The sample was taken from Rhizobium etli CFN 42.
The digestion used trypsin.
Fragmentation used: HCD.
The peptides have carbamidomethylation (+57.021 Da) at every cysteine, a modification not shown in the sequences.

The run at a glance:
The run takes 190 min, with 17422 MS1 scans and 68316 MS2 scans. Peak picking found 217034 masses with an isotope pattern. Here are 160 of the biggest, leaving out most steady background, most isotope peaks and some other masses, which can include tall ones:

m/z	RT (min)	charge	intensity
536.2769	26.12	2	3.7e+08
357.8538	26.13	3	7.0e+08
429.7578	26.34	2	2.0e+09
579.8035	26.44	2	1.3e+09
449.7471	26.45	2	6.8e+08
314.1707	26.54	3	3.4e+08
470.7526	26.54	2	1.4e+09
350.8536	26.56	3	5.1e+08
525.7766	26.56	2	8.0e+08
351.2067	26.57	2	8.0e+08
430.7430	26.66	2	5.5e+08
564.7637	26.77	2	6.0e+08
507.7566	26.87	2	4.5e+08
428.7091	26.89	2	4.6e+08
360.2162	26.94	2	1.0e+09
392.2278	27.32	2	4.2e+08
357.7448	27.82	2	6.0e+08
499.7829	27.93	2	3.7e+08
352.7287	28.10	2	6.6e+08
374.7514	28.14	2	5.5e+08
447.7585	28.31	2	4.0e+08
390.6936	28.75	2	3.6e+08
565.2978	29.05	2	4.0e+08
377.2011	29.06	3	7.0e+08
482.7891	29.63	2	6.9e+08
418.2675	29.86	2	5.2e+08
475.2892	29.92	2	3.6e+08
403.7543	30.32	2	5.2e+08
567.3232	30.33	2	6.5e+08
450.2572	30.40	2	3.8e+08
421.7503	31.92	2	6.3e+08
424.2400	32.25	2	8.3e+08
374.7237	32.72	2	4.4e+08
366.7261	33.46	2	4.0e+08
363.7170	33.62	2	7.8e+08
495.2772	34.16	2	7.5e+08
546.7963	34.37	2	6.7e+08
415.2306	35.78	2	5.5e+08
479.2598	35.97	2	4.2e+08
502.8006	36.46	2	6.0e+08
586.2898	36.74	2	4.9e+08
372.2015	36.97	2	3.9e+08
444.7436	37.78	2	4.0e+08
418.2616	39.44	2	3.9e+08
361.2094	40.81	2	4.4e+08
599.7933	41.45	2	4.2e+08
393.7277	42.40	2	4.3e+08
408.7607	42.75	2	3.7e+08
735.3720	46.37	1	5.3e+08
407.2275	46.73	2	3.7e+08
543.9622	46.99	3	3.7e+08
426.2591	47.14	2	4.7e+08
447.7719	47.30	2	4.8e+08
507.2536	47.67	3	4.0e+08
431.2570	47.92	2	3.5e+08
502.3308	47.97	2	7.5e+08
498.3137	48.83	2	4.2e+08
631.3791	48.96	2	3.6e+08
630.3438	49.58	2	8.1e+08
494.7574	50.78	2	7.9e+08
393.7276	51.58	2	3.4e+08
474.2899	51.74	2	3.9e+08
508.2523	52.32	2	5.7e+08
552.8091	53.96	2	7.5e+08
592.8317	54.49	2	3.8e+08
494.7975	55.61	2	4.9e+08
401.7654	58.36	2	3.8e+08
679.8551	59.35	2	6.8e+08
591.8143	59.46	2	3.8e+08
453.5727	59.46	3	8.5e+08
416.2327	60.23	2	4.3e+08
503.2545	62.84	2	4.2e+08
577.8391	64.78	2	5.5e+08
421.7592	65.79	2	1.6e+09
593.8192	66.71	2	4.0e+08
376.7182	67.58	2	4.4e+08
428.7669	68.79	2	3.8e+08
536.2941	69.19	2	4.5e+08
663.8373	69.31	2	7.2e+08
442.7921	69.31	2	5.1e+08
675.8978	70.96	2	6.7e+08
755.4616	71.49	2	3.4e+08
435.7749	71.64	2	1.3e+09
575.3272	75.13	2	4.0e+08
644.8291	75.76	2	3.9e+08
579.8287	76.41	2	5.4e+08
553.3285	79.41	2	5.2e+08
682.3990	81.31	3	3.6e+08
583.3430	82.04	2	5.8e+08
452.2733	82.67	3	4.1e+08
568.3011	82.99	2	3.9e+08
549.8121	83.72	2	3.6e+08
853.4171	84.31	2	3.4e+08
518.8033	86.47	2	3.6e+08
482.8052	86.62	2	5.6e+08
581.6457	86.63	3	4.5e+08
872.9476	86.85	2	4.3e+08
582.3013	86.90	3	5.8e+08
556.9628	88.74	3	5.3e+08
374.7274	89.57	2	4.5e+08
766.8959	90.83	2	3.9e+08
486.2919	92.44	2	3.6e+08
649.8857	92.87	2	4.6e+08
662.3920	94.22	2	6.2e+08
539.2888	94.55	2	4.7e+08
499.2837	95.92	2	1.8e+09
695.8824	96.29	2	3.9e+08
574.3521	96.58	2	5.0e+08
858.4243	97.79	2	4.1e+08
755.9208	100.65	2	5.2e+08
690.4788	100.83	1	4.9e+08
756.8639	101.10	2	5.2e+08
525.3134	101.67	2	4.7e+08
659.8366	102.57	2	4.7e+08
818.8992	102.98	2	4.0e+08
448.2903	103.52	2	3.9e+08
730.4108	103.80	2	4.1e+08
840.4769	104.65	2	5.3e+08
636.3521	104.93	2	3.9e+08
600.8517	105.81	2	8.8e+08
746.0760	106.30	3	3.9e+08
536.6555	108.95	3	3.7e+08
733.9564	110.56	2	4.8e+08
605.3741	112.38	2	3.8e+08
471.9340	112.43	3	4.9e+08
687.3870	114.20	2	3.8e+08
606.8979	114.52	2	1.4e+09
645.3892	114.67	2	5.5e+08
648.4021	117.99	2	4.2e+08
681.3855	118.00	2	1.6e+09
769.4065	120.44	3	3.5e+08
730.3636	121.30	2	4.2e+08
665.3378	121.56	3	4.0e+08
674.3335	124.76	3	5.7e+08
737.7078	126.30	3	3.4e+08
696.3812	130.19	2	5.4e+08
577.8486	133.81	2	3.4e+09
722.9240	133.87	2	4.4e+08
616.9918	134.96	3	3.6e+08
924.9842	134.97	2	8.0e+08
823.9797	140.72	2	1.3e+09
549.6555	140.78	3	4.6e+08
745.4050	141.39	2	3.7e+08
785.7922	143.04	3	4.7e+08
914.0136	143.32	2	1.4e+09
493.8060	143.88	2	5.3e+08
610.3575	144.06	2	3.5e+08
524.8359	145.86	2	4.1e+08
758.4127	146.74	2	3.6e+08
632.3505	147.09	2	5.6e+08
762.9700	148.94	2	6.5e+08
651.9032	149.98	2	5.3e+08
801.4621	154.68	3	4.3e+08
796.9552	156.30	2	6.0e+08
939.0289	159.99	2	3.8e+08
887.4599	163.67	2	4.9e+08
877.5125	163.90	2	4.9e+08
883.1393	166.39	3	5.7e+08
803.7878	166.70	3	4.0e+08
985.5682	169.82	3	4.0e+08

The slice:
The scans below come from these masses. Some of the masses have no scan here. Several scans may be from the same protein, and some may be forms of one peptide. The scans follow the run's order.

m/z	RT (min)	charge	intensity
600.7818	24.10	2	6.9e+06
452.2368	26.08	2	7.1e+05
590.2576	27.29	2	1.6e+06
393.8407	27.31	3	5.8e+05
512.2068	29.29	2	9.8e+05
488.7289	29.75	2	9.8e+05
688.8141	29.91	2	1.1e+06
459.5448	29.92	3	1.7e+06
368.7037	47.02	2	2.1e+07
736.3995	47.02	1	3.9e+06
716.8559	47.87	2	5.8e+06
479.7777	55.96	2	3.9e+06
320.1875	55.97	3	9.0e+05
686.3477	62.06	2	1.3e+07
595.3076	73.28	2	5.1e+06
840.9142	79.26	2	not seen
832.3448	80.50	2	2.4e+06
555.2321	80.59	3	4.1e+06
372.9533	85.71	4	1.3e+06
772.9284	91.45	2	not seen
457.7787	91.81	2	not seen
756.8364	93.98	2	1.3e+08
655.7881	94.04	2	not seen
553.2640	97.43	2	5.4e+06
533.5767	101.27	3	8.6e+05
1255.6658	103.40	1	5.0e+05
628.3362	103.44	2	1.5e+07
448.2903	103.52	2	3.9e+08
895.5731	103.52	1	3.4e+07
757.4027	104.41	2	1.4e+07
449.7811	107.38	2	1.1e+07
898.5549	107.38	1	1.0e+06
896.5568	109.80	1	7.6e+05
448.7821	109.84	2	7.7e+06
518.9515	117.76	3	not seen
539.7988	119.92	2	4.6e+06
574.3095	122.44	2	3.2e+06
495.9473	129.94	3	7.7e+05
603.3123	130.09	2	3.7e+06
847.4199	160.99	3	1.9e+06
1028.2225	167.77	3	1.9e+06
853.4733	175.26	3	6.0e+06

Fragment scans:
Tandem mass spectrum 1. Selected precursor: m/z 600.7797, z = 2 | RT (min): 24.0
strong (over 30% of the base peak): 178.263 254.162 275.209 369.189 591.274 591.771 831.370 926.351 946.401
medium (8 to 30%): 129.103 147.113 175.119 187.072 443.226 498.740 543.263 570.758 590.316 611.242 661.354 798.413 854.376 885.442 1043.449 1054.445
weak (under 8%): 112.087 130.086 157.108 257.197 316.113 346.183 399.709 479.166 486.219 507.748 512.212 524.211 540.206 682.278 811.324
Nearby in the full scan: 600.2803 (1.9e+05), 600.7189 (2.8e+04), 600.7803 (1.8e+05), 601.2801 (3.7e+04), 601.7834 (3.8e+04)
Explained peaks: 147.11 (y1 +K), 275.21 (y2 +K), 590.32 (y5 +AED), 661.35 (y6 +A), 798.41 (y7 +H), 399.71 (y7^2+), 885.44 (y8 +S), 443.23 (y8^2+), 507.75 (y9^2+ +E), 543.26 (y10^2+ +A), 187.07 (b2 +DA), 316.11 (b3 +E), 540.21 (b5 +SH), 611.24 (b6 +A), 682.28 (b7 +A), 811.32 (b8 +E), 926.35 (b9 +D), 1054.45 (b10 +K), 129.10 (y1-H2O), 130.09 (y1-NH3), 257.20 (y2-H2O), 498.74 (y9-H2O^2+), 512.21 (a5), 591.77 (precursor-H2O^2+)
Candidate: DAESHAAEDKK, 0.99
Another precursor seems to contribute: RPNGGEGGEGNR, 2+, precursor 600.28. Ions: 175.12 (y1), 254.16 (b2), 346.18 (y3), 854.38 (b9), 946.40 (y10), 1043.45 (y11)

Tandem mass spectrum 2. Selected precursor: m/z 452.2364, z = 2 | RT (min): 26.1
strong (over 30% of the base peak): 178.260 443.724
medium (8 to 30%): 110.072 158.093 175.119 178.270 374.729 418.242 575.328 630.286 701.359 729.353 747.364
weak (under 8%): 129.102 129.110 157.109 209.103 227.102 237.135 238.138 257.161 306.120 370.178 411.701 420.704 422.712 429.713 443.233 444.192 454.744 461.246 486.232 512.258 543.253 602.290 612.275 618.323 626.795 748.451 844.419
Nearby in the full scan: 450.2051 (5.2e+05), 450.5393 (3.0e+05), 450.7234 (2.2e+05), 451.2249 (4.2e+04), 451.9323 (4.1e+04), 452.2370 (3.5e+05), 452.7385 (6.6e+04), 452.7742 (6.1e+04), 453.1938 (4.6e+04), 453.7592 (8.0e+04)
Explained peaks: 175.12 (y1 +R), 418.24 (y4 +GSV), 618.32 (y6 +AE), 747.36 (y7 +E), 486.23 (b4), 543.25 (b5 +G), 630.29 (b6 +S), 729.35 (b7 +V), 157.11 (y1-H2O), 158.09 (y1-NH3), 257.16 (y2-NH3), 612.28 (b6-H2O), 602.29 (a6), 701.36 (a7), 443.23 (precursor-H2O^2+), 443.72 (precursor-NH3^2+)
Candidate: REAEGSVR, 0.99

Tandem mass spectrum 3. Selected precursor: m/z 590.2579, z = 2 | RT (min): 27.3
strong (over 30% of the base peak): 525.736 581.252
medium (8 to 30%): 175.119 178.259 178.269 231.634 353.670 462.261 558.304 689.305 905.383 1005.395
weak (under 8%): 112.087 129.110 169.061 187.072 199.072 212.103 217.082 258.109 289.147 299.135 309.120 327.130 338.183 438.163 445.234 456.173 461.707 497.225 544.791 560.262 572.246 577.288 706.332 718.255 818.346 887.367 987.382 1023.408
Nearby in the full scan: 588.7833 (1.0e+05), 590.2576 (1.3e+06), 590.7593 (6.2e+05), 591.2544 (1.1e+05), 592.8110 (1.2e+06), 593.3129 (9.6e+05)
Explained peaks: 175.12 (y1 +R), 462.26 (y3 +MR), 577.29 (y4 +D), 706.33 (y5 +E), 353.67 (y5^2+), 461.71 (y7^2+ +SE), 497.23 (y8^2+ +A), 525.74 (y9^2+ +G), 187.07 (b2 +EG), 258.11 (b3 +A), 718.26 (b7), 1005.40 (b9 +MR), 445.23 (y3-NH3), 560.26 (y4-NH3), 689.31 (y5-NH3), 818.35 (y6-NH3), 905.38 (y7-NH3), 169.06 (b2-H2O), 327.13 (b4-H2O), 456.17 (b5-H2O), 987.38 (b9-H2O), 581.25 (precursor-H2O^2+), 199.07 (internal SE-H2O), 217.08 (internal SE), 112.09 (imm R-NH3)
Candidate: EGASEEDMRR, 0.99

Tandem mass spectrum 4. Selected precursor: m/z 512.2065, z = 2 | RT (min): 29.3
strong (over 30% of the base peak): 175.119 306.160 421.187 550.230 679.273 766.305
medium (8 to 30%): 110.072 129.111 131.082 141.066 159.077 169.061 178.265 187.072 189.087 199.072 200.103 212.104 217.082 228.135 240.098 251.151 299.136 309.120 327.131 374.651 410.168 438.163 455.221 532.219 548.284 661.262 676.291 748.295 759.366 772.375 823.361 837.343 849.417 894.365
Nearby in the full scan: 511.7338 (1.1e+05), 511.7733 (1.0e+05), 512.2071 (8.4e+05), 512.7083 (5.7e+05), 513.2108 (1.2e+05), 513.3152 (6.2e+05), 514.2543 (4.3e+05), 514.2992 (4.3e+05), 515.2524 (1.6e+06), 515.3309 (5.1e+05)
Against scan 3, this peptide measures about 156.10 Da lighter. Shared peaks include that scan's b2 and y1. Shifted by that mass: that scan's y3 to 306.16 (y2 here), y4 to 421.19 (y3 here), y5 to 550.23 (y4 here).
Explained peaks: 175.12 (y1 +R), 306.16 (y2 +M), 421.19 (y3 +D), 550.23 (y4 +E), 679.27 (y5 +E), 766.31 (y6 +S), 837.34 (y7 +A), 894.37 (y8 +G), 187.07 (b2 +EG), 532.22 (y4-H2O), 661.26 (y5-H2O), 748.30 (y6-H2O), 374.65 (y6-H2O^2+), 410.17 (y7-H2O^2+), 169.06 (b2-H2O), 240.10 (b3-H2O), 327.13 (b4-H2O), 159.08 (a2), 189.09 (internal SE-CO), 199.07 (internal SE-H2O), 217.08 (internal SE)
Candidate: EGASEEDMR, 0.99

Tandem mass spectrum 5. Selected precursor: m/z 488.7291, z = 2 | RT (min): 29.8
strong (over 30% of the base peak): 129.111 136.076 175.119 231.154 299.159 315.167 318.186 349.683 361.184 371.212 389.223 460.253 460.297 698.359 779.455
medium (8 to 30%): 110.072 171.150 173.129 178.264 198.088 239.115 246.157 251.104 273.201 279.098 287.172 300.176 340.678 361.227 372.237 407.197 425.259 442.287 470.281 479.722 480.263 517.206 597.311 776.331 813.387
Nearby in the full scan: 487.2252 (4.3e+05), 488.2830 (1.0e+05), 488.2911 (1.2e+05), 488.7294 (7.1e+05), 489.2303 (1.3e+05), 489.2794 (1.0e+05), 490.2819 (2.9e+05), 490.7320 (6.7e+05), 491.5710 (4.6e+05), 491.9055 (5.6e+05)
Explained peaks: 175.12 (y1 +R), 361.18 (y3 +GE), 460.25 (y4 +V), 597.31 (y5 +H), 299.16 (y5^2+), 698.36 (y6 +T), 349.68 (y6^2+), 813.39 (y7 +D), 407.20 (y7^2+), 279.10 (b2 +YD), 517.21 (b4 +TH), 340.68 (y6-H2O^2+), 251.10 (a2), 479.72 (precursor-H2O^2+), 239.12 (internal TH), 110.07 (imm H), 136.08 (imm Y)
Candidate: YDTHVGER, 0.99

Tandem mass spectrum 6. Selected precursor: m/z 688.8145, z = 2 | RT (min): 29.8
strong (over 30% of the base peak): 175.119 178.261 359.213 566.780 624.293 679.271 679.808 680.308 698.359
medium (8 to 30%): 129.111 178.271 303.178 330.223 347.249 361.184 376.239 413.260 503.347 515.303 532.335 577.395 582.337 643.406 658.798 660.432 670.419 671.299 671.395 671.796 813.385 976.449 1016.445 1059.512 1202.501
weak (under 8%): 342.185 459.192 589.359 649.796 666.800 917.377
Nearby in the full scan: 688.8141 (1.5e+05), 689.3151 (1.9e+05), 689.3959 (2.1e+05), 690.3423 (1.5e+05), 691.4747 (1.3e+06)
Relative to scan 5, the neutral mass is about 400.17 Da heavier. The peaks in common include that scan's y1, y3, y6 and y7. Moved by the same mass: scan 5's b2 to 679.27 (b5 here), b4 to 917.38 (b7 here).
Explained peaks: 175.12 (y1 +R), 361.18 (y3 +GE), 698.36 (y6 +THV), 813.39 (y7 +D), 976.45 (y8 +Y), 566.78 (y9^2+ +R), 624.29 (y10^2+ +D), 679.27 (b5), 917.38 (b7 +TH), 459.19 (b7^2+), 1016.45 (b8 +V), 1202.50 (b10 +GE), 679.81 (precursor-H2O^2+), 680.31 (precursor-H2O^2+ iso1)
Candidate: EDRYDTHVGER, 0.99

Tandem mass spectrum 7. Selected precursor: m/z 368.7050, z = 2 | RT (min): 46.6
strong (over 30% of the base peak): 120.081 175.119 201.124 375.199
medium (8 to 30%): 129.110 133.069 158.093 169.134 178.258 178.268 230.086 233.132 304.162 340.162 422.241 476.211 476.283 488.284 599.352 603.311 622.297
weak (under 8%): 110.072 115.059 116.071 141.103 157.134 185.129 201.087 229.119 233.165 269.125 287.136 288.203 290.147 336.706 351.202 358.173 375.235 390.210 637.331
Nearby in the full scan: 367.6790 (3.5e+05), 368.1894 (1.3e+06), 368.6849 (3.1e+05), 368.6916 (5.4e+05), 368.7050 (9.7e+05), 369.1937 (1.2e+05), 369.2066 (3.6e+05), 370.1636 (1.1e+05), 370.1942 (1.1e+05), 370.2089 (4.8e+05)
Explained peaks: 351.20 (y3 +GFK), 422.24 (y4 +A), 120.08 (imm F)
Candidate: NSIAGFK, 0.90

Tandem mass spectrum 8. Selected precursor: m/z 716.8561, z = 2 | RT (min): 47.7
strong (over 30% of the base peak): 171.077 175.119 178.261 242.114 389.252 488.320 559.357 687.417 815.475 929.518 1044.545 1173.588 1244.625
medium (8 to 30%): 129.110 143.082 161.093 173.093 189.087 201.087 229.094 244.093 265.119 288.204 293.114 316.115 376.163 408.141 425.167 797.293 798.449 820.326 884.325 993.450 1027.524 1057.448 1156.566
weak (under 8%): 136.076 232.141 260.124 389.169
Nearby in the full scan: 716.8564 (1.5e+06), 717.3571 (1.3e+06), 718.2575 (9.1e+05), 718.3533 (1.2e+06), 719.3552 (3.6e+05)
Explained peaks: 175.12 (y1 +R), 288.20 (y2 +I), 389.25 (y3 +T), 488.32 (y4 +V), 559.36 (y5 +A), 687.42 (y6 +Q), 815.48 (y7 +Q), 929.52 (y8 +N), 1044.55 (y9 +D), 1173.59 (y10 +E), 1244.63 (y11 +A), 189.09 (b2 +ST), 260.12 (b3 +A), 389.17 (b4 +E), 798.45 (y7-NH3), 1027.52 (y9-NH3), 1156.57 (y10-NH3), 171.08 (b2-H2O), 242.11 (b3-H2O), 161.09 (a2), 173.09 (internal TA), 201.09 (internal AE), 316.12 (internal AED)
Candidate: STAEDNQQAVTIR, 0.99

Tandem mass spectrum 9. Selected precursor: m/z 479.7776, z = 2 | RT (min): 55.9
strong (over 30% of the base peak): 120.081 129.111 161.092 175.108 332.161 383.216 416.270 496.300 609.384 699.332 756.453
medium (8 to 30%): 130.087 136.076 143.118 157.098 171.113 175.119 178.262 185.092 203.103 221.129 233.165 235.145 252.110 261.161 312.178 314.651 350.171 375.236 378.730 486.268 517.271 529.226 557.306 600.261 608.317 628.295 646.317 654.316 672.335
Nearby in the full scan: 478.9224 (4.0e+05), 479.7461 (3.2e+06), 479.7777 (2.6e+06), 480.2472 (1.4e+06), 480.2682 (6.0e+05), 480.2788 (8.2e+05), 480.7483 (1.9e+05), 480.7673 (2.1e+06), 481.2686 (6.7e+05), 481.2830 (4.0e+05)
Explained peaks: 175.12 (y1 +R), 312.18 (y2 +H), 383.22 (y3 +A), 496.30 (y4 +I), 609.38 (y5 +I), 756.45 (y6 +F), 378.73 (y6^2+), 203.10 (b2 +TT), 350.17 (b3 +F), 185.09 (b2-H2O), 332.16 (b3-H2O), 175.11 (a2), 233.17 (internal FI-CO), 261.16 (internal FI), 120.08 (imm F)
Candidate: TTFIIAHR, 0.99

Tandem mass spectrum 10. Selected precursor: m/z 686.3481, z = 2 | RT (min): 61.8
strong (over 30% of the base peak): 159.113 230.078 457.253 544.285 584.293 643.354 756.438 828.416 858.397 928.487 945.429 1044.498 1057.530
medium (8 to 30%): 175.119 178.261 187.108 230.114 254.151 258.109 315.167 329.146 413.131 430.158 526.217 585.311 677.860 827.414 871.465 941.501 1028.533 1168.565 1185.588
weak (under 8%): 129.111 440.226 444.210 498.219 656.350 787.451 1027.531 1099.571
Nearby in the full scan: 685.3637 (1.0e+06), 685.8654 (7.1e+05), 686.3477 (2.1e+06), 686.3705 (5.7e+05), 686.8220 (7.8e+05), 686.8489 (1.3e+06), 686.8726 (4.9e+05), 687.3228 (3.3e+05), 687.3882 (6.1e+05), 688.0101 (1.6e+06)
Explained peaks: 175.12 (y1 +R), 457.25 (y4 +PGQ), 544.29 (y5 +S), 643.35 (y6 +V), 756.44 (y7 +L), 871.47 (y8 +D), 928.49 (y9 +G), 1057.53 (y10 +E), 1185.59 (y11 +Q), 187.11 (b2 +SV), 315.17 (b3 +Q), 444.21 (b4 +E), 828.42 (b8), 440.23 (y4-NH3), 1168.57 (y11-NH3), 584.29 (y11-H2O^2+), 159.11 (a2), 230.11 (internal QE-CO), 258.11 (internal QE), 430.16 (internal QEGD)
Candidate: SVQEGDLVSPGQR, 0.99
Another precursor seems to contribute: LSAASLGNAPQGQR, 2+, precursor 685.36. Ions: 585.31 (y5), 656.35 (y6), 827.41 (y8), 1027.53 (y10)

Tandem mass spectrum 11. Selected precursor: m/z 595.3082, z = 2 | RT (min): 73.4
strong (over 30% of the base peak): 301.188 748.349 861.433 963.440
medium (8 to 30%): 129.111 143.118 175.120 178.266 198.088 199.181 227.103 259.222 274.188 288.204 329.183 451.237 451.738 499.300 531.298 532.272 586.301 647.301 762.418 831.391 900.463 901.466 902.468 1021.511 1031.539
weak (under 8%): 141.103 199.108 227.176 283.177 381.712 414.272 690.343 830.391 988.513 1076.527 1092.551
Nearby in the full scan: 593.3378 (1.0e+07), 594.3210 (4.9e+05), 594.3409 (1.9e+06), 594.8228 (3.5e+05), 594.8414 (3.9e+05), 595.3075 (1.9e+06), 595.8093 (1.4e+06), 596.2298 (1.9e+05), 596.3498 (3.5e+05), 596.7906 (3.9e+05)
Explained peaks: 175.12 (y1 +R), 274.19 (y2 +V), 532.27 (y4 +EE), 647.30 (y5 +D), 748.35 (y6 +T), 861.43 (y7 +L), 1031.54 (y9 +GI), 329.18 (b4), 198.09 (b3-H2O), 301.19 (a4), 586.30 (precursor-H2O^2+), 199.18 (internal IL-CO), 227.18 (internal IL)
Candidate: ASGILTDEEVR, 0.99

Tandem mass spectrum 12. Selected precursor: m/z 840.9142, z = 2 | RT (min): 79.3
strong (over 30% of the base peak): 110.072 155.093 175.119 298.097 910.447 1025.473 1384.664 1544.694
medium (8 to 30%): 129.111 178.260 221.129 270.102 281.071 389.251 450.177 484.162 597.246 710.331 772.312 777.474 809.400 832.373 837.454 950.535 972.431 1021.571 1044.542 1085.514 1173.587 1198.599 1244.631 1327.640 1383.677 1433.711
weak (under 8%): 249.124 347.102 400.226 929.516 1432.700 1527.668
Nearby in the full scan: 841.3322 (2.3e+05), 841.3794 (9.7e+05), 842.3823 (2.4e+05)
Against scan 8, this peptide measures about 248.12 Da heavier. Recurring here: that scan's y1, y3, y8, y9, y10 and y11.
Explained peaks: 175.12 (y1 +R), 389.25 (y3 +TI), 929.52 (y8), 1044.54 (y9 +D), 1173.59 (y10 +E), 1244.63 (y11 +A), 1432.70 (y13 +ST), 249.12 (b2 +TF), 221.13 (a2), 1433.71 (y13 iso1)
Candidate: TFSTAEDNQQAVTIR, 0.99

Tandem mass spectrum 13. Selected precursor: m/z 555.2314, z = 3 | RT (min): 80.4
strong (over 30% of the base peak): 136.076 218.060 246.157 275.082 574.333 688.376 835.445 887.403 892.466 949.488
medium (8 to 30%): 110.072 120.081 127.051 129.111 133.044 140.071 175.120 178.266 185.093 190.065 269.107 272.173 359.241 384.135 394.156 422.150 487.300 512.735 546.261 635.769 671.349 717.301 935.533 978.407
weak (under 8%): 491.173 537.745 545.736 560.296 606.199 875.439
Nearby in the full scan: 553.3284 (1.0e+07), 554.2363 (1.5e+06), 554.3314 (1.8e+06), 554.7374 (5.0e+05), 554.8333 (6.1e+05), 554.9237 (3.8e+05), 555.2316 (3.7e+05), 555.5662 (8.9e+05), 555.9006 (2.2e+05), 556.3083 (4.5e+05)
Explained peaks: 175.12 (y1 +R), 560.30 (y4 +AWQ), 887.40 (y7 +PDD), 512.74 (y8^2+ +H), 635.77 (y10^2+ +DM), 717.30 (y11^2+ +Y), 491.17 (b4-H2O), 384.14 (internal DMH), 110.07 (imm H), 136.08 (imm Y)
Candidate: ETYDMHPDDAWQR, 0.99

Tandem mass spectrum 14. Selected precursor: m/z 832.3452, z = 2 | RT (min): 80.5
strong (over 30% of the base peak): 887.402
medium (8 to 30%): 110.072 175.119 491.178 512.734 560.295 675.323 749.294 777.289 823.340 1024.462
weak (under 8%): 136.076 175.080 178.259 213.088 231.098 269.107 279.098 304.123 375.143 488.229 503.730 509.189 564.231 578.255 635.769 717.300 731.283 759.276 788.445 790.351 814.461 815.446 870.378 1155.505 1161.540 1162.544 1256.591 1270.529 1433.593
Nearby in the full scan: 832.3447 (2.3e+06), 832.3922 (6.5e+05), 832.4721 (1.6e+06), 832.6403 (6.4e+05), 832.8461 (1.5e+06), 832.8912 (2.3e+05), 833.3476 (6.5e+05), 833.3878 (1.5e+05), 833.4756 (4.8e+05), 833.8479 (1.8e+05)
The same neutral mass as scan 13, in a different charge state and at about the same time. Recurring here: that scan's y1, y4, y7, y8^2+, y10^2+ and y11^2+.
Explained peaks: 175.12 (y1 +R), 560.30 (y4 +AWQ), 675.32 (y5 +D), 790.35 (y6 +D), 887.40 (y7 +P), 1024.46 (y8 +H), 512.73 (y8^2+), 1155.51 (y9 +M), 578.26 (y9^2+), 1270.53 (y10 +D), 635.77 (y10^2+), 1433.59 (y11 +Y), 717.30 (y11^2+), 231.10 (b2 +ET), 509.19 (b4 +YD), 777.29 (b6 +MH), 870.38 (y7-NH3), 503.73 (y8-H2O^2+), 213.09 (b2-H2O), 491.18 (b4-H2O), 759.28 (b6-H2O), 749.29 (a6), 823.34 (precursor-H2O^2+), 269.11 (internal MH), 279.10 (internal YD), 110.07 (imm H), 136.08 (imm Y)
Candidate: ETYDMHPDDAWQR, 0.99

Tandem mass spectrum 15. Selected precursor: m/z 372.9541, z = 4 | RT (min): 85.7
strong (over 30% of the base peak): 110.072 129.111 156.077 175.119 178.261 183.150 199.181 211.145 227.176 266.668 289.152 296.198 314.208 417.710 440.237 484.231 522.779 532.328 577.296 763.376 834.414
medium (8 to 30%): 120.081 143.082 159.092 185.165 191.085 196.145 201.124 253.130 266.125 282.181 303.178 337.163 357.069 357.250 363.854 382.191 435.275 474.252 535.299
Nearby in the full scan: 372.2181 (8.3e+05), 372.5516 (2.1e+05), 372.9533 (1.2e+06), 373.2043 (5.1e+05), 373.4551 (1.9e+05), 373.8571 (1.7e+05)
Explained peaks: 175.12 (y1 +R), 303.18 (y2 +Q), 440.24 (y3 +H), 577.30 (y4 +H), 289.15 (y4^2+), 763.38 (y5 +W), 382.19 (y5^2+), 834.41 (y6 +A), 417.71 (y6^2+), 474.25 (y7^2+ +L), 522.78 (y8^2+ +P), 227.18 (b2 +II), 314.21 (b3 +S), 296.20 (b3-H2O), 199.18 (a2), 183.15 (internal PL-CO), 201.12 (internal IS), 211.15 (internal PL), 266.13 (internal HQ), 282.18 (internal PLA), 110.07 (imm H), 159.09 (imm W)
Candidate: IISMPLAWHHQR, 0.99

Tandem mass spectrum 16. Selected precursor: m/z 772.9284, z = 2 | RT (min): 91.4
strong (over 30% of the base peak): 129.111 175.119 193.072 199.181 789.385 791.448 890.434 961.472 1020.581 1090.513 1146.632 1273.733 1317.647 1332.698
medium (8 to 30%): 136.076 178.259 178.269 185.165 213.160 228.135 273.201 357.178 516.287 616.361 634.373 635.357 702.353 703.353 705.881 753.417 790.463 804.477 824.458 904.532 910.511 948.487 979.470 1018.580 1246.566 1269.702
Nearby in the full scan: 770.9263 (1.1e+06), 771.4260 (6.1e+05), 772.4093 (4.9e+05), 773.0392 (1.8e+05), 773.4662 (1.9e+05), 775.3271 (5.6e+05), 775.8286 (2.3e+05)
Explained peaks: nothing assigned
Candidate: no reliable match
Part of the spectrum fits: LLGGLEATSGEGGQVR, 2+, precursor 772.41. Ions: 175.12 (y1), 516.29 (y5), 702.35 (y7), 789.39 (y8), 890.43 (y9), 961.47 (y10), 1090.51 (y11), 1317.65 (y14)

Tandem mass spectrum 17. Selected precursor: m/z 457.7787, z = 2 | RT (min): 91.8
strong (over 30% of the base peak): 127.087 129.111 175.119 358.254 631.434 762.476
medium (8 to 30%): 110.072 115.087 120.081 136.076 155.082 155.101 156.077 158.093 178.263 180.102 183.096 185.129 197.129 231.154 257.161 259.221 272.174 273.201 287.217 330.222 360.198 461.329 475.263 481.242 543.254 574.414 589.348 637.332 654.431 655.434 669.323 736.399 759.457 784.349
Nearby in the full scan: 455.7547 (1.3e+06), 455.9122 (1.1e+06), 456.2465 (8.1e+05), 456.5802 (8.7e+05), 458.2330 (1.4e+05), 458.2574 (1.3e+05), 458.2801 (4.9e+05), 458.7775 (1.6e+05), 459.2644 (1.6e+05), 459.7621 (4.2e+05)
Explained peaks: 175.12 (y1 +R), 654.43 (y6), 158.09 (y1-NH3), 257.16 (y2-NH3), 197.13 (b2-CH4SO)
Candidate: LM[Oxidation]ALVPVR, 0.90

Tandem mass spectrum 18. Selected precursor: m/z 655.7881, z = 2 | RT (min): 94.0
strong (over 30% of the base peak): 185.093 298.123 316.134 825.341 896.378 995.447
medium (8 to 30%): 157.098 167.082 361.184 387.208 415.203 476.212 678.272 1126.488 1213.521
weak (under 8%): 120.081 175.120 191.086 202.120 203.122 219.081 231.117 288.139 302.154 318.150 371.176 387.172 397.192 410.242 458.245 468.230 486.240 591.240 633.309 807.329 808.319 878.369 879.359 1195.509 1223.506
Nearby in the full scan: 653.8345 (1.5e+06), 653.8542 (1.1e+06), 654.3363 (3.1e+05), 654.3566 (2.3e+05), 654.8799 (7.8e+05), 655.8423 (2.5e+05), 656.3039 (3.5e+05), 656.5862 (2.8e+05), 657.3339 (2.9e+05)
Explained peaks: 175.12 (y1 +R), 361.18 (y3 +GE), 476.21 (y4 +D), 591.24 (y5 +D), 678.27 (y6 +S), 825.34 (y7 +F), 896.38 (y8 +A), 995.45 (y9 +V), 1126.49 (y10 +M), 1213.52 (y11 +S), 185.09 (b2 +PS), 316.13 (b3 +M), 415.20 (b4 +V), 486.24 (b5 +A), 633.31 (b6 +F), 807.33 (y7-H2O), 808.32 (y7-NH3), 878.37 (y8-H2O), 879.36 (y8-NH3), 1195.51 (y11-H2O), 167.08 (b2-H2O), 298.12 (b3-H2O), 397.19 (b4-H2O), 468.23 (b5-H2O), 157.10 (a2), 288.14 (a3), 387.21 (a4), 458.25 (a5), 191.09 (internal SM-CO), 203.12 (internal MV-CO), 219.08 (internal SM), 231.12 (internal MV), 302.15 (internal MVA), 318.15 (internal SMV), 120.08 (imm F)
Candidate: PSMVAFSDDGER, 0.99

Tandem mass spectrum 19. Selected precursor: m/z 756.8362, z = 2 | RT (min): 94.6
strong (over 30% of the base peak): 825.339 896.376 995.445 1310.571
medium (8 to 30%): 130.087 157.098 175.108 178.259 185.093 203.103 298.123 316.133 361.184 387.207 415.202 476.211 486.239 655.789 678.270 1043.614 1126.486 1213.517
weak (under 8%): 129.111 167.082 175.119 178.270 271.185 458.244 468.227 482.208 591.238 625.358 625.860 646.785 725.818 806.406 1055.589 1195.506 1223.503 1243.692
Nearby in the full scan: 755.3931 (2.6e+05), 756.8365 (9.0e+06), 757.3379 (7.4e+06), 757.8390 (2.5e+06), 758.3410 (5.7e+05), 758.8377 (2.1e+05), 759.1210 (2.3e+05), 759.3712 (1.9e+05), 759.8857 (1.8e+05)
Relative to scan 18, the neutral mass is about 202.10 Da heavier. The peaks in common include scan 18's y4, y5, y6, y7, y8, y9, y10 and y11.
Explained peaks: 175.12 (y1 +R), 361.18 (y3 +GE), 476.21 (y4 +D), 591.24 (y5 +D), 678.27 (y6 +S), 825.34 (y7 +F), 896.38 (y8 +A), 995.45 (y9 +V), 1126.49 (y10 +M), 1213.52 (y11 +S), 1310.57 (y12 +P), 655.79 (y12^2+), 203.10 (b2 +TT), 1195.51 (y11-H2O), 646.79 (y12-H2O^2+), 185.09 (b2-H2O), 175.11 (a2), 298.12 (internal PSM-H2O), 316.13 (internal PSM), 415.20 (internal PSMV), 486.24 (internal PSMVA)
Candidate: TTPSMVAFSDDGER, 0.99

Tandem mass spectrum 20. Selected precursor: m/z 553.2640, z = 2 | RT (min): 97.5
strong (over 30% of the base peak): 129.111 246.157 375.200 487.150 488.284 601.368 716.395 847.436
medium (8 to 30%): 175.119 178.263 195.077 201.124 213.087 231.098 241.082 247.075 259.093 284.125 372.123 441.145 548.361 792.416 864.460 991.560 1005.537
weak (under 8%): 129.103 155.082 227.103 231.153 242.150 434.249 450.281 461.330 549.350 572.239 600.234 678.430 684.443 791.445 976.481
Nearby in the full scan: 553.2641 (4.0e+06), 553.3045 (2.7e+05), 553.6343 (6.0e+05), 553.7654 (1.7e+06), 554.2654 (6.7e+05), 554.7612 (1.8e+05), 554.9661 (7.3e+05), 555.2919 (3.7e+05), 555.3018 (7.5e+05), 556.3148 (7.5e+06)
Explained peaks: 175.12 (y1 +R), 246.16 (y2 +A), 375.20 (y3 +E), 488.28 (y4 +L), 601.37 (y5 +I), 716.40 (y6 +D), 847.44 (y7 +M), 976.48 (y8 +E), 259.09 (b2 +EE), 241.08 (b2-H2O), 372.12 (b3-H2O), 487.15 (b4-H2O), 600.23 (b5-H2O), 231.10 (a2), 247.08 (internal MD)
Candidate: EEMDILEAR, 0.99

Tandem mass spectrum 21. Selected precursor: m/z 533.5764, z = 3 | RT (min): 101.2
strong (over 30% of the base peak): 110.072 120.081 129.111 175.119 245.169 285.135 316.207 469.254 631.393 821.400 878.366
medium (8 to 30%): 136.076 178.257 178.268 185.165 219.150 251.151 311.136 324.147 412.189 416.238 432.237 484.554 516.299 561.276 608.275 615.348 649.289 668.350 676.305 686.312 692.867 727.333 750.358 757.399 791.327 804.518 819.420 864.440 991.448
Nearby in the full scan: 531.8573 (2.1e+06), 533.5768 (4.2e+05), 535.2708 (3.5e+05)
Explained peaks: 175.12 (y1 +R), 432.24 (y3 +AW), 561.28 (y4 +E), 676.31 (y5 +D), 791.33 (y6 +D), 878.37 (y7 +S), 991.45 (y8 +L), 484.55 (y11^3+ +HWH), 285.14 (b2 +FH), 608.28 (b4 +WH), 649.29 (y10-NH3^2+), 110.07 (imm H), 120.08 (imm F)
Candidate: FHWHLSDDEAWR, 0.99

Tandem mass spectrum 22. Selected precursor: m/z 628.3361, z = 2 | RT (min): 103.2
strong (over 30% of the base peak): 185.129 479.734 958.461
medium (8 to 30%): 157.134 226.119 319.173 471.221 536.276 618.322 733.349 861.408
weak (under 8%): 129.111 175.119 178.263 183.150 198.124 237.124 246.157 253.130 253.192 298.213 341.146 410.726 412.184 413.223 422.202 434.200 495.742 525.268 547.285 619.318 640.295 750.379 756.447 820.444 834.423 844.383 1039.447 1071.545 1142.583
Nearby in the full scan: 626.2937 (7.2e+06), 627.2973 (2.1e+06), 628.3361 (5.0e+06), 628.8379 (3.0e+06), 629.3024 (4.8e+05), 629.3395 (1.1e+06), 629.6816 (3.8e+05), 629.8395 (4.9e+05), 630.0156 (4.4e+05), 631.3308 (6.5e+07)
Explained peaks: 175.12 (y1 +R), 319.17 (y3 +SG), 434.20 (y4 +D), 547.29 (y5 +L), 618.32 (y6 +A), 733.35 (y7 +D), 861.41 (y8 +Q), 958.46 (y9 +P), 479.73 (y9^2+), 1071.55 (y10 +L), 536.28 (y10^2+), 1142.58 (y11 +A), 185.13 (b2 +IA), 298.21 (b3 +L), 844.38 (y8-NH3), 422.20 (y8-H2O^2+), 471.22 (y9-NH3^2+), 157.13 (a2), 198.12 (internal PQ-CO), 226.12 (internal PQ), 341.15 (internal PQD), 412.18 (internal PQDA), 525.27 (internal PQDAL), 640.30 (internal PQDALD)
Candidate: IALPQDALDSGR, 0.99

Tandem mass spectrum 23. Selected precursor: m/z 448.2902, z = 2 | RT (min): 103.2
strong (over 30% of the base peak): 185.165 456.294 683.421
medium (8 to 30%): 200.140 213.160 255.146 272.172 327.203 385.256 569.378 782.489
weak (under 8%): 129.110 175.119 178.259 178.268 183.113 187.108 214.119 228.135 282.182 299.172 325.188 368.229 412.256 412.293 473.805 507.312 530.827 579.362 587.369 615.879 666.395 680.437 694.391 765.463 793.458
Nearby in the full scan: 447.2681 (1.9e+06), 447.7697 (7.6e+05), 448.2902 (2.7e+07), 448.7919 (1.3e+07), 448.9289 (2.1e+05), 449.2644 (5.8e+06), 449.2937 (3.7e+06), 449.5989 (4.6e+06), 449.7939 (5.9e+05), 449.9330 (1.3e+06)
Explained peaks: 175.12 (y1 +R), 272.17 (y2 +P), 385.26 (y3 +L), 456.29 (y4 +A), 569.38 (y5 +I), 683.42 (y6 +N), 782.49 (y7 +V), 213.16 (b2 +LV), 327.20 (b3 +N), 255.15 (y2-NH3), 368.23 (y3-NH3), 666.40 (y6-NH3), 765.46 (y7-NH3), 185.17 (a2), 200.14 (internal NI-CO), 214.12 (internal VN), 228.14 (internal NI), 282.18 (internal ALP), 299.17 (internal NIA), 412.26 (internal NIAL)
Candidate: LVNIALPR, 0.99

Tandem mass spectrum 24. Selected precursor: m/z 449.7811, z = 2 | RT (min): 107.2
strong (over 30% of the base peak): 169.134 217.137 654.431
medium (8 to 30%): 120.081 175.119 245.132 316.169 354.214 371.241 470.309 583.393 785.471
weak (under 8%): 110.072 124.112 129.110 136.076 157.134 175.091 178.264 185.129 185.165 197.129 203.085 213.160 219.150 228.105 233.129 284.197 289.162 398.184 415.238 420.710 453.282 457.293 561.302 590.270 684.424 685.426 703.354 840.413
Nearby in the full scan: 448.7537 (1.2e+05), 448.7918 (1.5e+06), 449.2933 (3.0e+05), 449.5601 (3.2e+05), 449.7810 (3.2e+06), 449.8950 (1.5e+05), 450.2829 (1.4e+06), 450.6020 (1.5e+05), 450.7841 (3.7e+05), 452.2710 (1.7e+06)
Explained peaks: 175.12 (y1 +R), 371.24 (y3 +PV), 470.31 (y4 +V), 583.39 (y5 +L), 654.43 (y6 +A), 785.47 (y7 +M), 245.13 (b2 +LM), 316.17 (b3 +A), 354.21 (y3-NH3), 453.28 (y4-NH3), 217.14 (a2), 157.13 (internal AL-CO), 169.13 (internal VP-CO), 175.09 (internal MA-CO), 185.13 (internal AL), 185.17 (internal LV-CO), 197.13 (internal VP), 203.09 (internal MA), 213.16 (internal LV), 284.20 (internal ALV), 415.24 (internal MALV)
Candidate: LMALVPVR, 0.99

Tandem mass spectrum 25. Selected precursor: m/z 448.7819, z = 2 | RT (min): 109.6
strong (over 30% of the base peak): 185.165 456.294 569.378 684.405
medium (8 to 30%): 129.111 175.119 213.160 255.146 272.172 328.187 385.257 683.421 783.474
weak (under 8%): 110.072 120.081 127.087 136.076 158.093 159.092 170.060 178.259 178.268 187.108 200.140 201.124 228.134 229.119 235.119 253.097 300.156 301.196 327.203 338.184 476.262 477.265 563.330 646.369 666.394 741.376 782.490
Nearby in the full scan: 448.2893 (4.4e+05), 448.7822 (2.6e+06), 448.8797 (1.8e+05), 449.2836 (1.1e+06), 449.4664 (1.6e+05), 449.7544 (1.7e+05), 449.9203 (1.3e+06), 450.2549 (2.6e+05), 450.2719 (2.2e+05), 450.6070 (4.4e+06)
Compared with scan 23, the neutral mass is about 0.98 Da heavier. Shared peaks include scan 23's b2, y1, y2, y3, y4 and y5. Moved by the same mass: scan 23's b3 to 328.19, y6 to 684.41, y7 to 783.47.
Explained peaks: 175.12 (y1 +R), 272.17 (y2 +P), 385.26 (y3 +L), 456.29 (y4 +A), 569.38 (y5 +I), 684.41 (y6 +N[Deamidated]), 783.47 (y7 +V), 213.16 (b2 +LV), 328.19 (b3 +N[Deamidated]), 158.09 (y1-NH3), 255.15 (y2-NH3), 185.17 (a2), 201.12 (internal N[Deamidated]I-CO), 229.12 (internal N[Deamidated]I), 300.16 (internal N[Deamidated]IA)
Candidate: LVN[Deamidated]IALPR, 0.99

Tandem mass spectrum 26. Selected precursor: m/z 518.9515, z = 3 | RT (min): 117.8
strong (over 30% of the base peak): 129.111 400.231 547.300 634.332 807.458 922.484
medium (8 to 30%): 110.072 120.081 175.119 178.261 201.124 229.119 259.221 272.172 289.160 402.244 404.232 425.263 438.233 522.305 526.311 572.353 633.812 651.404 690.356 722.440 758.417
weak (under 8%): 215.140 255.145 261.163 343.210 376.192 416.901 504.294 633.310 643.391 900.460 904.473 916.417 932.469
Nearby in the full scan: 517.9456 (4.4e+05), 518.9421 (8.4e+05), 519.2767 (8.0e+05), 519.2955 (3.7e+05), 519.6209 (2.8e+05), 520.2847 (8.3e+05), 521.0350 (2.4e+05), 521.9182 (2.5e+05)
Explained peaks: 175.12 (y1 +R), 289.16 (y2 +N), 402.24 (y3 +L), 572.35 (y5 +GL), 643.39 (y6 +A), 758.42 (y7 +D), 522.31 (b5), 504.29 (b5-H2O), 110.07 (imm H), 120.08 (imm F)
Candidate: HIATVFQDAGLLNR, 0.95

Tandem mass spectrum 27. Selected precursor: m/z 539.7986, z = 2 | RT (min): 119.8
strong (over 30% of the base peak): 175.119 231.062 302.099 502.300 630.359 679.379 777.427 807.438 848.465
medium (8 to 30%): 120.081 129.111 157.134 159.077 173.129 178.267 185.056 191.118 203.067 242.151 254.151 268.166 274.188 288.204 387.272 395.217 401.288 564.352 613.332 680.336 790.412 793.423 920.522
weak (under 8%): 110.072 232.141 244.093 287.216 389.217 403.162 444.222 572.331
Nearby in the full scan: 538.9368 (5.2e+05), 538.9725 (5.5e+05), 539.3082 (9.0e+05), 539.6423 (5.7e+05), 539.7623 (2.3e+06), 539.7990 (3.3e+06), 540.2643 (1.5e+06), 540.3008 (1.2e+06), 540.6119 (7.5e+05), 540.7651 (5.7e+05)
Explained peaks: 175.12 (y1 +R), 288.20 (y2 +L), 401.29 (y3 +I), 564.35 (y4 +Y), 679.38 (y5 +D), 807.44 (y6 +Q), 920.52 (y7 +I), 159.08 (b2 +AS), 790.41 (y6-NH3), 395.22 (y6-H2O^2+), 254.15 (b3-H2O)
Candidate: ASIQDYILR, 0.90

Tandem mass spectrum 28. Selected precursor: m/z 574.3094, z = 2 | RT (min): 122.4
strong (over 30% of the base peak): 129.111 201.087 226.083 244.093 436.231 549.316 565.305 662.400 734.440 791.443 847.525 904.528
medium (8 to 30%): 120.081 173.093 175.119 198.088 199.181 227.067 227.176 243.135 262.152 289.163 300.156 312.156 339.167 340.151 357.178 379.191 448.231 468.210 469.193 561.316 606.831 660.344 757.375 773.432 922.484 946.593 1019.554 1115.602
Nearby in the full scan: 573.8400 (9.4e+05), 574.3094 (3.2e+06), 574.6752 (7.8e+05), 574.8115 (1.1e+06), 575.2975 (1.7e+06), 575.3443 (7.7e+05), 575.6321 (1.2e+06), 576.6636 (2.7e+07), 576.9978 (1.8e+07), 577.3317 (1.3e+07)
Explained peaks: 175.12 (y1 +R), 289.16 (y2 +N), 436.23 (y3 +F), 549.32 (y4 +I), 662.40 (y5 +I), 791.44 (y6 +E), 904.53 (y7 +I), 1019.55 (y8 +D), 244.09 (b2 +QD), 357.18 (b3 +I), 773.43 (y6-H2O), 226.08 (b2-H2O), 227.07 (b2-NH3), 339.17 (b3-H2O), 340.15 (b3-NH3), 468.21 (b4-H2O), 469.19 (b4-NH3), 565.31 (precursor-H2O^2+), 199.18 (internal II-CO), 227.18 (internal II), 243.14 (internal IE), 120.08 (imm F)
Candidate: QDIEIIFNR, 0.99

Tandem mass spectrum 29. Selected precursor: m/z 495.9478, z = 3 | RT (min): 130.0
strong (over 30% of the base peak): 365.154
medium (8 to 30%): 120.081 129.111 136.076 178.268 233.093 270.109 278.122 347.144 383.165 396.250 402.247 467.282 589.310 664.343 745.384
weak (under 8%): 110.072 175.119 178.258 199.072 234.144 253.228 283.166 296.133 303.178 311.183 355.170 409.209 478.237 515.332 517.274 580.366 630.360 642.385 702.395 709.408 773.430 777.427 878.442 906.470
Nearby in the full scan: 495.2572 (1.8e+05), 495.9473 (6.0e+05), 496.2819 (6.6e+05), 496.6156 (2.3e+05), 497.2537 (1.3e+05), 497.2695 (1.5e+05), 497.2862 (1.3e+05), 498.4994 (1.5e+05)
Explained peaks: 175.12 (y1 +R), 303.18 (y2 +Q), 402.25 (y3 +V), 515.33 (y4 +L), 630.36 (y5 +D), 745.38 (y6 +D), 642.39 (b6)
Candidate: AKLESLVDDLVQR, 0.90

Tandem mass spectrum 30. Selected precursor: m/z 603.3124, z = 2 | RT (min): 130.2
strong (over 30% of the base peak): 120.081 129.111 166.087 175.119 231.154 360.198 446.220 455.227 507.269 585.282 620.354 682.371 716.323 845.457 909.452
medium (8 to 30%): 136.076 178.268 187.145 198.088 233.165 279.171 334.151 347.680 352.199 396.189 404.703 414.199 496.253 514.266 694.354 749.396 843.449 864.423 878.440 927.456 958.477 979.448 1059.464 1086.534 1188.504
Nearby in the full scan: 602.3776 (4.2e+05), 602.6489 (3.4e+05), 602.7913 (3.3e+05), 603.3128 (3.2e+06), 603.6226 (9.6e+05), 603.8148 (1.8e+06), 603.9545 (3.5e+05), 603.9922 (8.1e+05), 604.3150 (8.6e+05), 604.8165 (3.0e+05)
Explained peaks: 166.09 (y1 +F), 279.17 (y2 +L), 514.27 (b5), 927.46 (b9), 496.25 (b5-H2O), 694.35 (b7-H2O), 909.45 (b9-H2O), 414.20 (internal TNPT), 120.08 (imm F)
Candidate: QAVTNPTNTLF, 0.75

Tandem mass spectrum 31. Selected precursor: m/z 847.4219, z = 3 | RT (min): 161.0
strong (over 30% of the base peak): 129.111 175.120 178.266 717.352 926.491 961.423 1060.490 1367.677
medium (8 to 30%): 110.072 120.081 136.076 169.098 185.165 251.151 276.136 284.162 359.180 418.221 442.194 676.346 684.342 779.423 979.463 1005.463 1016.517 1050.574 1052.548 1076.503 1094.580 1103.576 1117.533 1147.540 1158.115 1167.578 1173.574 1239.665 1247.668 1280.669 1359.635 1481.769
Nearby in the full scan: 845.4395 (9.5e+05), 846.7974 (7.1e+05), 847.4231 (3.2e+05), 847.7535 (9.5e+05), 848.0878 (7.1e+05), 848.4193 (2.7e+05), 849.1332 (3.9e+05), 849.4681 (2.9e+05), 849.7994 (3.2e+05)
Explained peaks: 175.12 (y1 +R), 418.22 (y3 +GW), 717.35 (y6 +PAM), 359.18 (y6^2+), 961.42 (y8 +DE), 1060.49 (y9 +V), 1173.57 (y10 +I), 1359.64 (y12 +GE), 251.15 (b2 +LH), 779.42 (b7), 926.49 (b8 +F), 1094.58 (b10 +PA), 1367.68 (b13 +SGE), 684.34 (b13^2+), 169.10 (internal PA), 276.14 (internal FQ), 442.19 (internal PASGE), 676.35 (internal PGVFQF), 110.07 (imm H), 120.08 (imm F)
Candidate: LHPGVFQFPASGEIVDEPAMGWR, 0.99

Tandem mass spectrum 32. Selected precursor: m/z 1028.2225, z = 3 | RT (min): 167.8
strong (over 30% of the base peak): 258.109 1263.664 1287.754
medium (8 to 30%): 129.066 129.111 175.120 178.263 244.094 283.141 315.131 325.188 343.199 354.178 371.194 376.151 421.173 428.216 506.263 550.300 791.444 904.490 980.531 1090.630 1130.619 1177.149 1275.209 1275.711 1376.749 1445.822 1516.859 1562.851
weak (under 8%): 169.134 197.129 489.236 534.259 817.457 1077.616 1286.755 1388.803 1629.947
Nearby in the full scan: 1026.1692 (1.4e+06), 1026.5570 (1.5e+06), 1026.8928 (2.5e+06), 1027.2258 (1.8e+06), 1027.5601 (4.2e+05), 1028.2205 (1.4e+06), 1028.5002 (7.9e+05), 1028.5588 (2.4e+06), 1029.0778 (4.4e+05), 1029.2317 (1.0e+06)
Explained peaks: 175.12 (y1 +R), 980.53 (y9), 1263.66 (y11 +PW), 1376.75 (y12 +I), 1562.85 (y14 +SV), 1177.15 (y22^2+), 1275.21 (y24^2+ +PV), 129.07 (b2 +GA), 258.11 (b3 +E), 371.19 (b4 +I), 534.26 (b5 +Y), 343.20 (a4), 506.26 (a5), 169.13 (internal PV-CO), 197.13 (internal PV), 283.14 (internal PAN), 325.19 (internal PVQ), 354.18 (internal PANA), 550.30 (internal PVPANA), 1275.71 (y24^2+ iso1)
Candidate: GAEIYPVPANAPVQISVIPWPNHVTVASR, 0.90

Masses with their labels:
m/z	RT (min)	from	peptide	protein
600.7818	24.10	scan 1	DAESHAAEDKK	dnaK
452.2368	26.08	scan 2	REAEGSVR	Probable multidrug resistance efflux protein (Q2K429)
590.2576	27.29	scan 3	EGASEEDMRR	ndvA
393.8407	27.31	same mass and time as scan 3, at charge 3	EGASEEDMRR	ndvA
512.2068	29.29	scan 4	EGASEEDMR	ndvA
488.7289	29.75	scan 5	YDTHVGER	ndvA
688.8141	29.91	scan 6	EDRYDTHVGER	ndvA
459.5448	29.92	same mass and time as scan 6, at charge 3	EDRYDTHVGER	ndvA
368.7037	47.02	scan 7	NSIAGFK	rplE
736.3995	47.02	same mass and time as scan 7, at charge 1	NSIAGFK	rplE
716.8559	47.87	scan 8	STAEDNQQAVTIR	dnaK
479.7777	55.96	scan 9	TTFIIAHR	ndvA
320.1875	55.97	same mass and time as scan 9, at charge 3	TTFIIAHR	ndvA
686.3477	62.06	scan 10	SVQEGDLVSPGQR	Probable multidrug resistance efflux protein (Q2K429)
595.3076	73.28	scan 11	ASGILTDEEVR	ndvA
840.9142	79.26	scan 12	TFSTAEDNQQAVTIR	dnaK
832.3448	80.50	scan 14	ETYDMHPDDAWQR	rnd2
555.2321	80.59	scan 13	ETYDMHPDDAWQR	rnd2
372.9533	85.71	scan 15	IISMPLAWHHQR	ndvA
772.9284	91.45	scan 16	unknown	-
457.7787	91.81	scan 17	LM[Oxidation]ALVPVR	Probable multidrug resistance efflux protein (Q2K429)
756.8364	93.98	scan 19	TTPSMVAFSDDGER	dnaK
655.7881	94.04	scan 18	PSMVAFSDDGER	dnaK
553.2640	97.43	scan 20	EEMDILEAR	rnd2
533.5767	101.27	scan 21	FHWHLSDDEAWR	beta-N-acetylhexosaminidase (Q2K130)
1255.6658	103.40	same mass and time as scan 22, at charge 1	IALPQDALDSGR	Probable multidrug resistance efflux protein (Q2K429)
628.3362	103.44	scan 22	IALPQDALDSGR	Probable multidrug resistance efflux protein (Q2K429)
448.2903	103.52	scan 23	LVNIALPR	rplE
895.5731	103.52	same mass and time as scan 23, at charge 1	LVNIALPR	rplE
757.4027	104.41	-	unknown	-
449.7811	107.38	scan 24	LMALVPVR	Probable multidrug resistance efflux protein (Q2K429)
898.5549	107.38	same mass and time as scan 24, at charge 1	LMALVPVR	Probable multidrug resistance efflux protein (Q2K429)
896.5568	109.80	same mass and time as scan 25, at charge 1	LVN[Deamidated]IALPR	rplE
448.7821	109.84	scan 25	LVN[Deamidated]IALPR	rplE
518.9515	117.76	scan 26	HIATVFQDAGLLNR	ndvA
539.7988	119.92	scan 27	ASIQDYILR	-
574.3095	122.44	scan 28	QDIEIIFNR	rnd2
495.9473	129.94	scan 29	AKLESLVDDLVQR	dnaK
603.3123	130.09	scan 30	QAVTNPTNTLF (uncertain)	dnaK, if the peptide is right
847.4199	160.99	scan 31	LHPGVFQFPASGEIVDEPAMGWR	beta-N-acetylhexosaminidase (Q2K130)
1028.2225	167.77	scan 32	GAEIYPVPANAPVQISVIPWPNHVTVASR	beta-N-acetylhexosaminidase (Q2K130)
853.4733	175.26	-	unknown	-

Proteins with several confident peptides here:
- Scans 1, 8, 12, 18, 19 and 29: 6 peptides of Chaperone protein DnaK (dnaK, Q2KDW6). These scans cover residues 35-48, 298-310, 420-434 and 513-523 of its 638 residues. Scan 30 may belong here too.
- Scans 2, 10, 17, 22 and 24: 4 peptides of Probable multidrug resistance efflux protein (RHE_CH03652, Q2K429). These scans cover residues 246-253, 283-303 and 375-386 of its 405 residues.
- Scans 3, 4, 5, 6, 9, 11, 15 and 26: 8 peptides of Beta-(1-->2)glucan export ATP-binding/permease protein NdvA (ndvA, Q2K342). These scans cover residues 99-110, 410-423, 434-443, 458-468, 522-529 and 569-579 of its 587 residues.
- Scans 7, 23 and 25: 2 peptides of Large ribosomal subunit protein uL5 (rplE, Q2K9K4). These scans cover residues 78-84 and 109-116 of its 185 residues.
- Scans 13, 14, 20 and 28: 3 peptides of Ribonuclease D (rnd2, Q2KA38). These scans cover residues 81-89 and 178-199 of its 381 residues.
- Scans 21, 31 and 32: 3 peptides of beta-N-acetylhexosaminidase (RHE_PE00391, Q2K130). These scans cover residues 19-47, 142-164 and 195-206 of its 556 residues.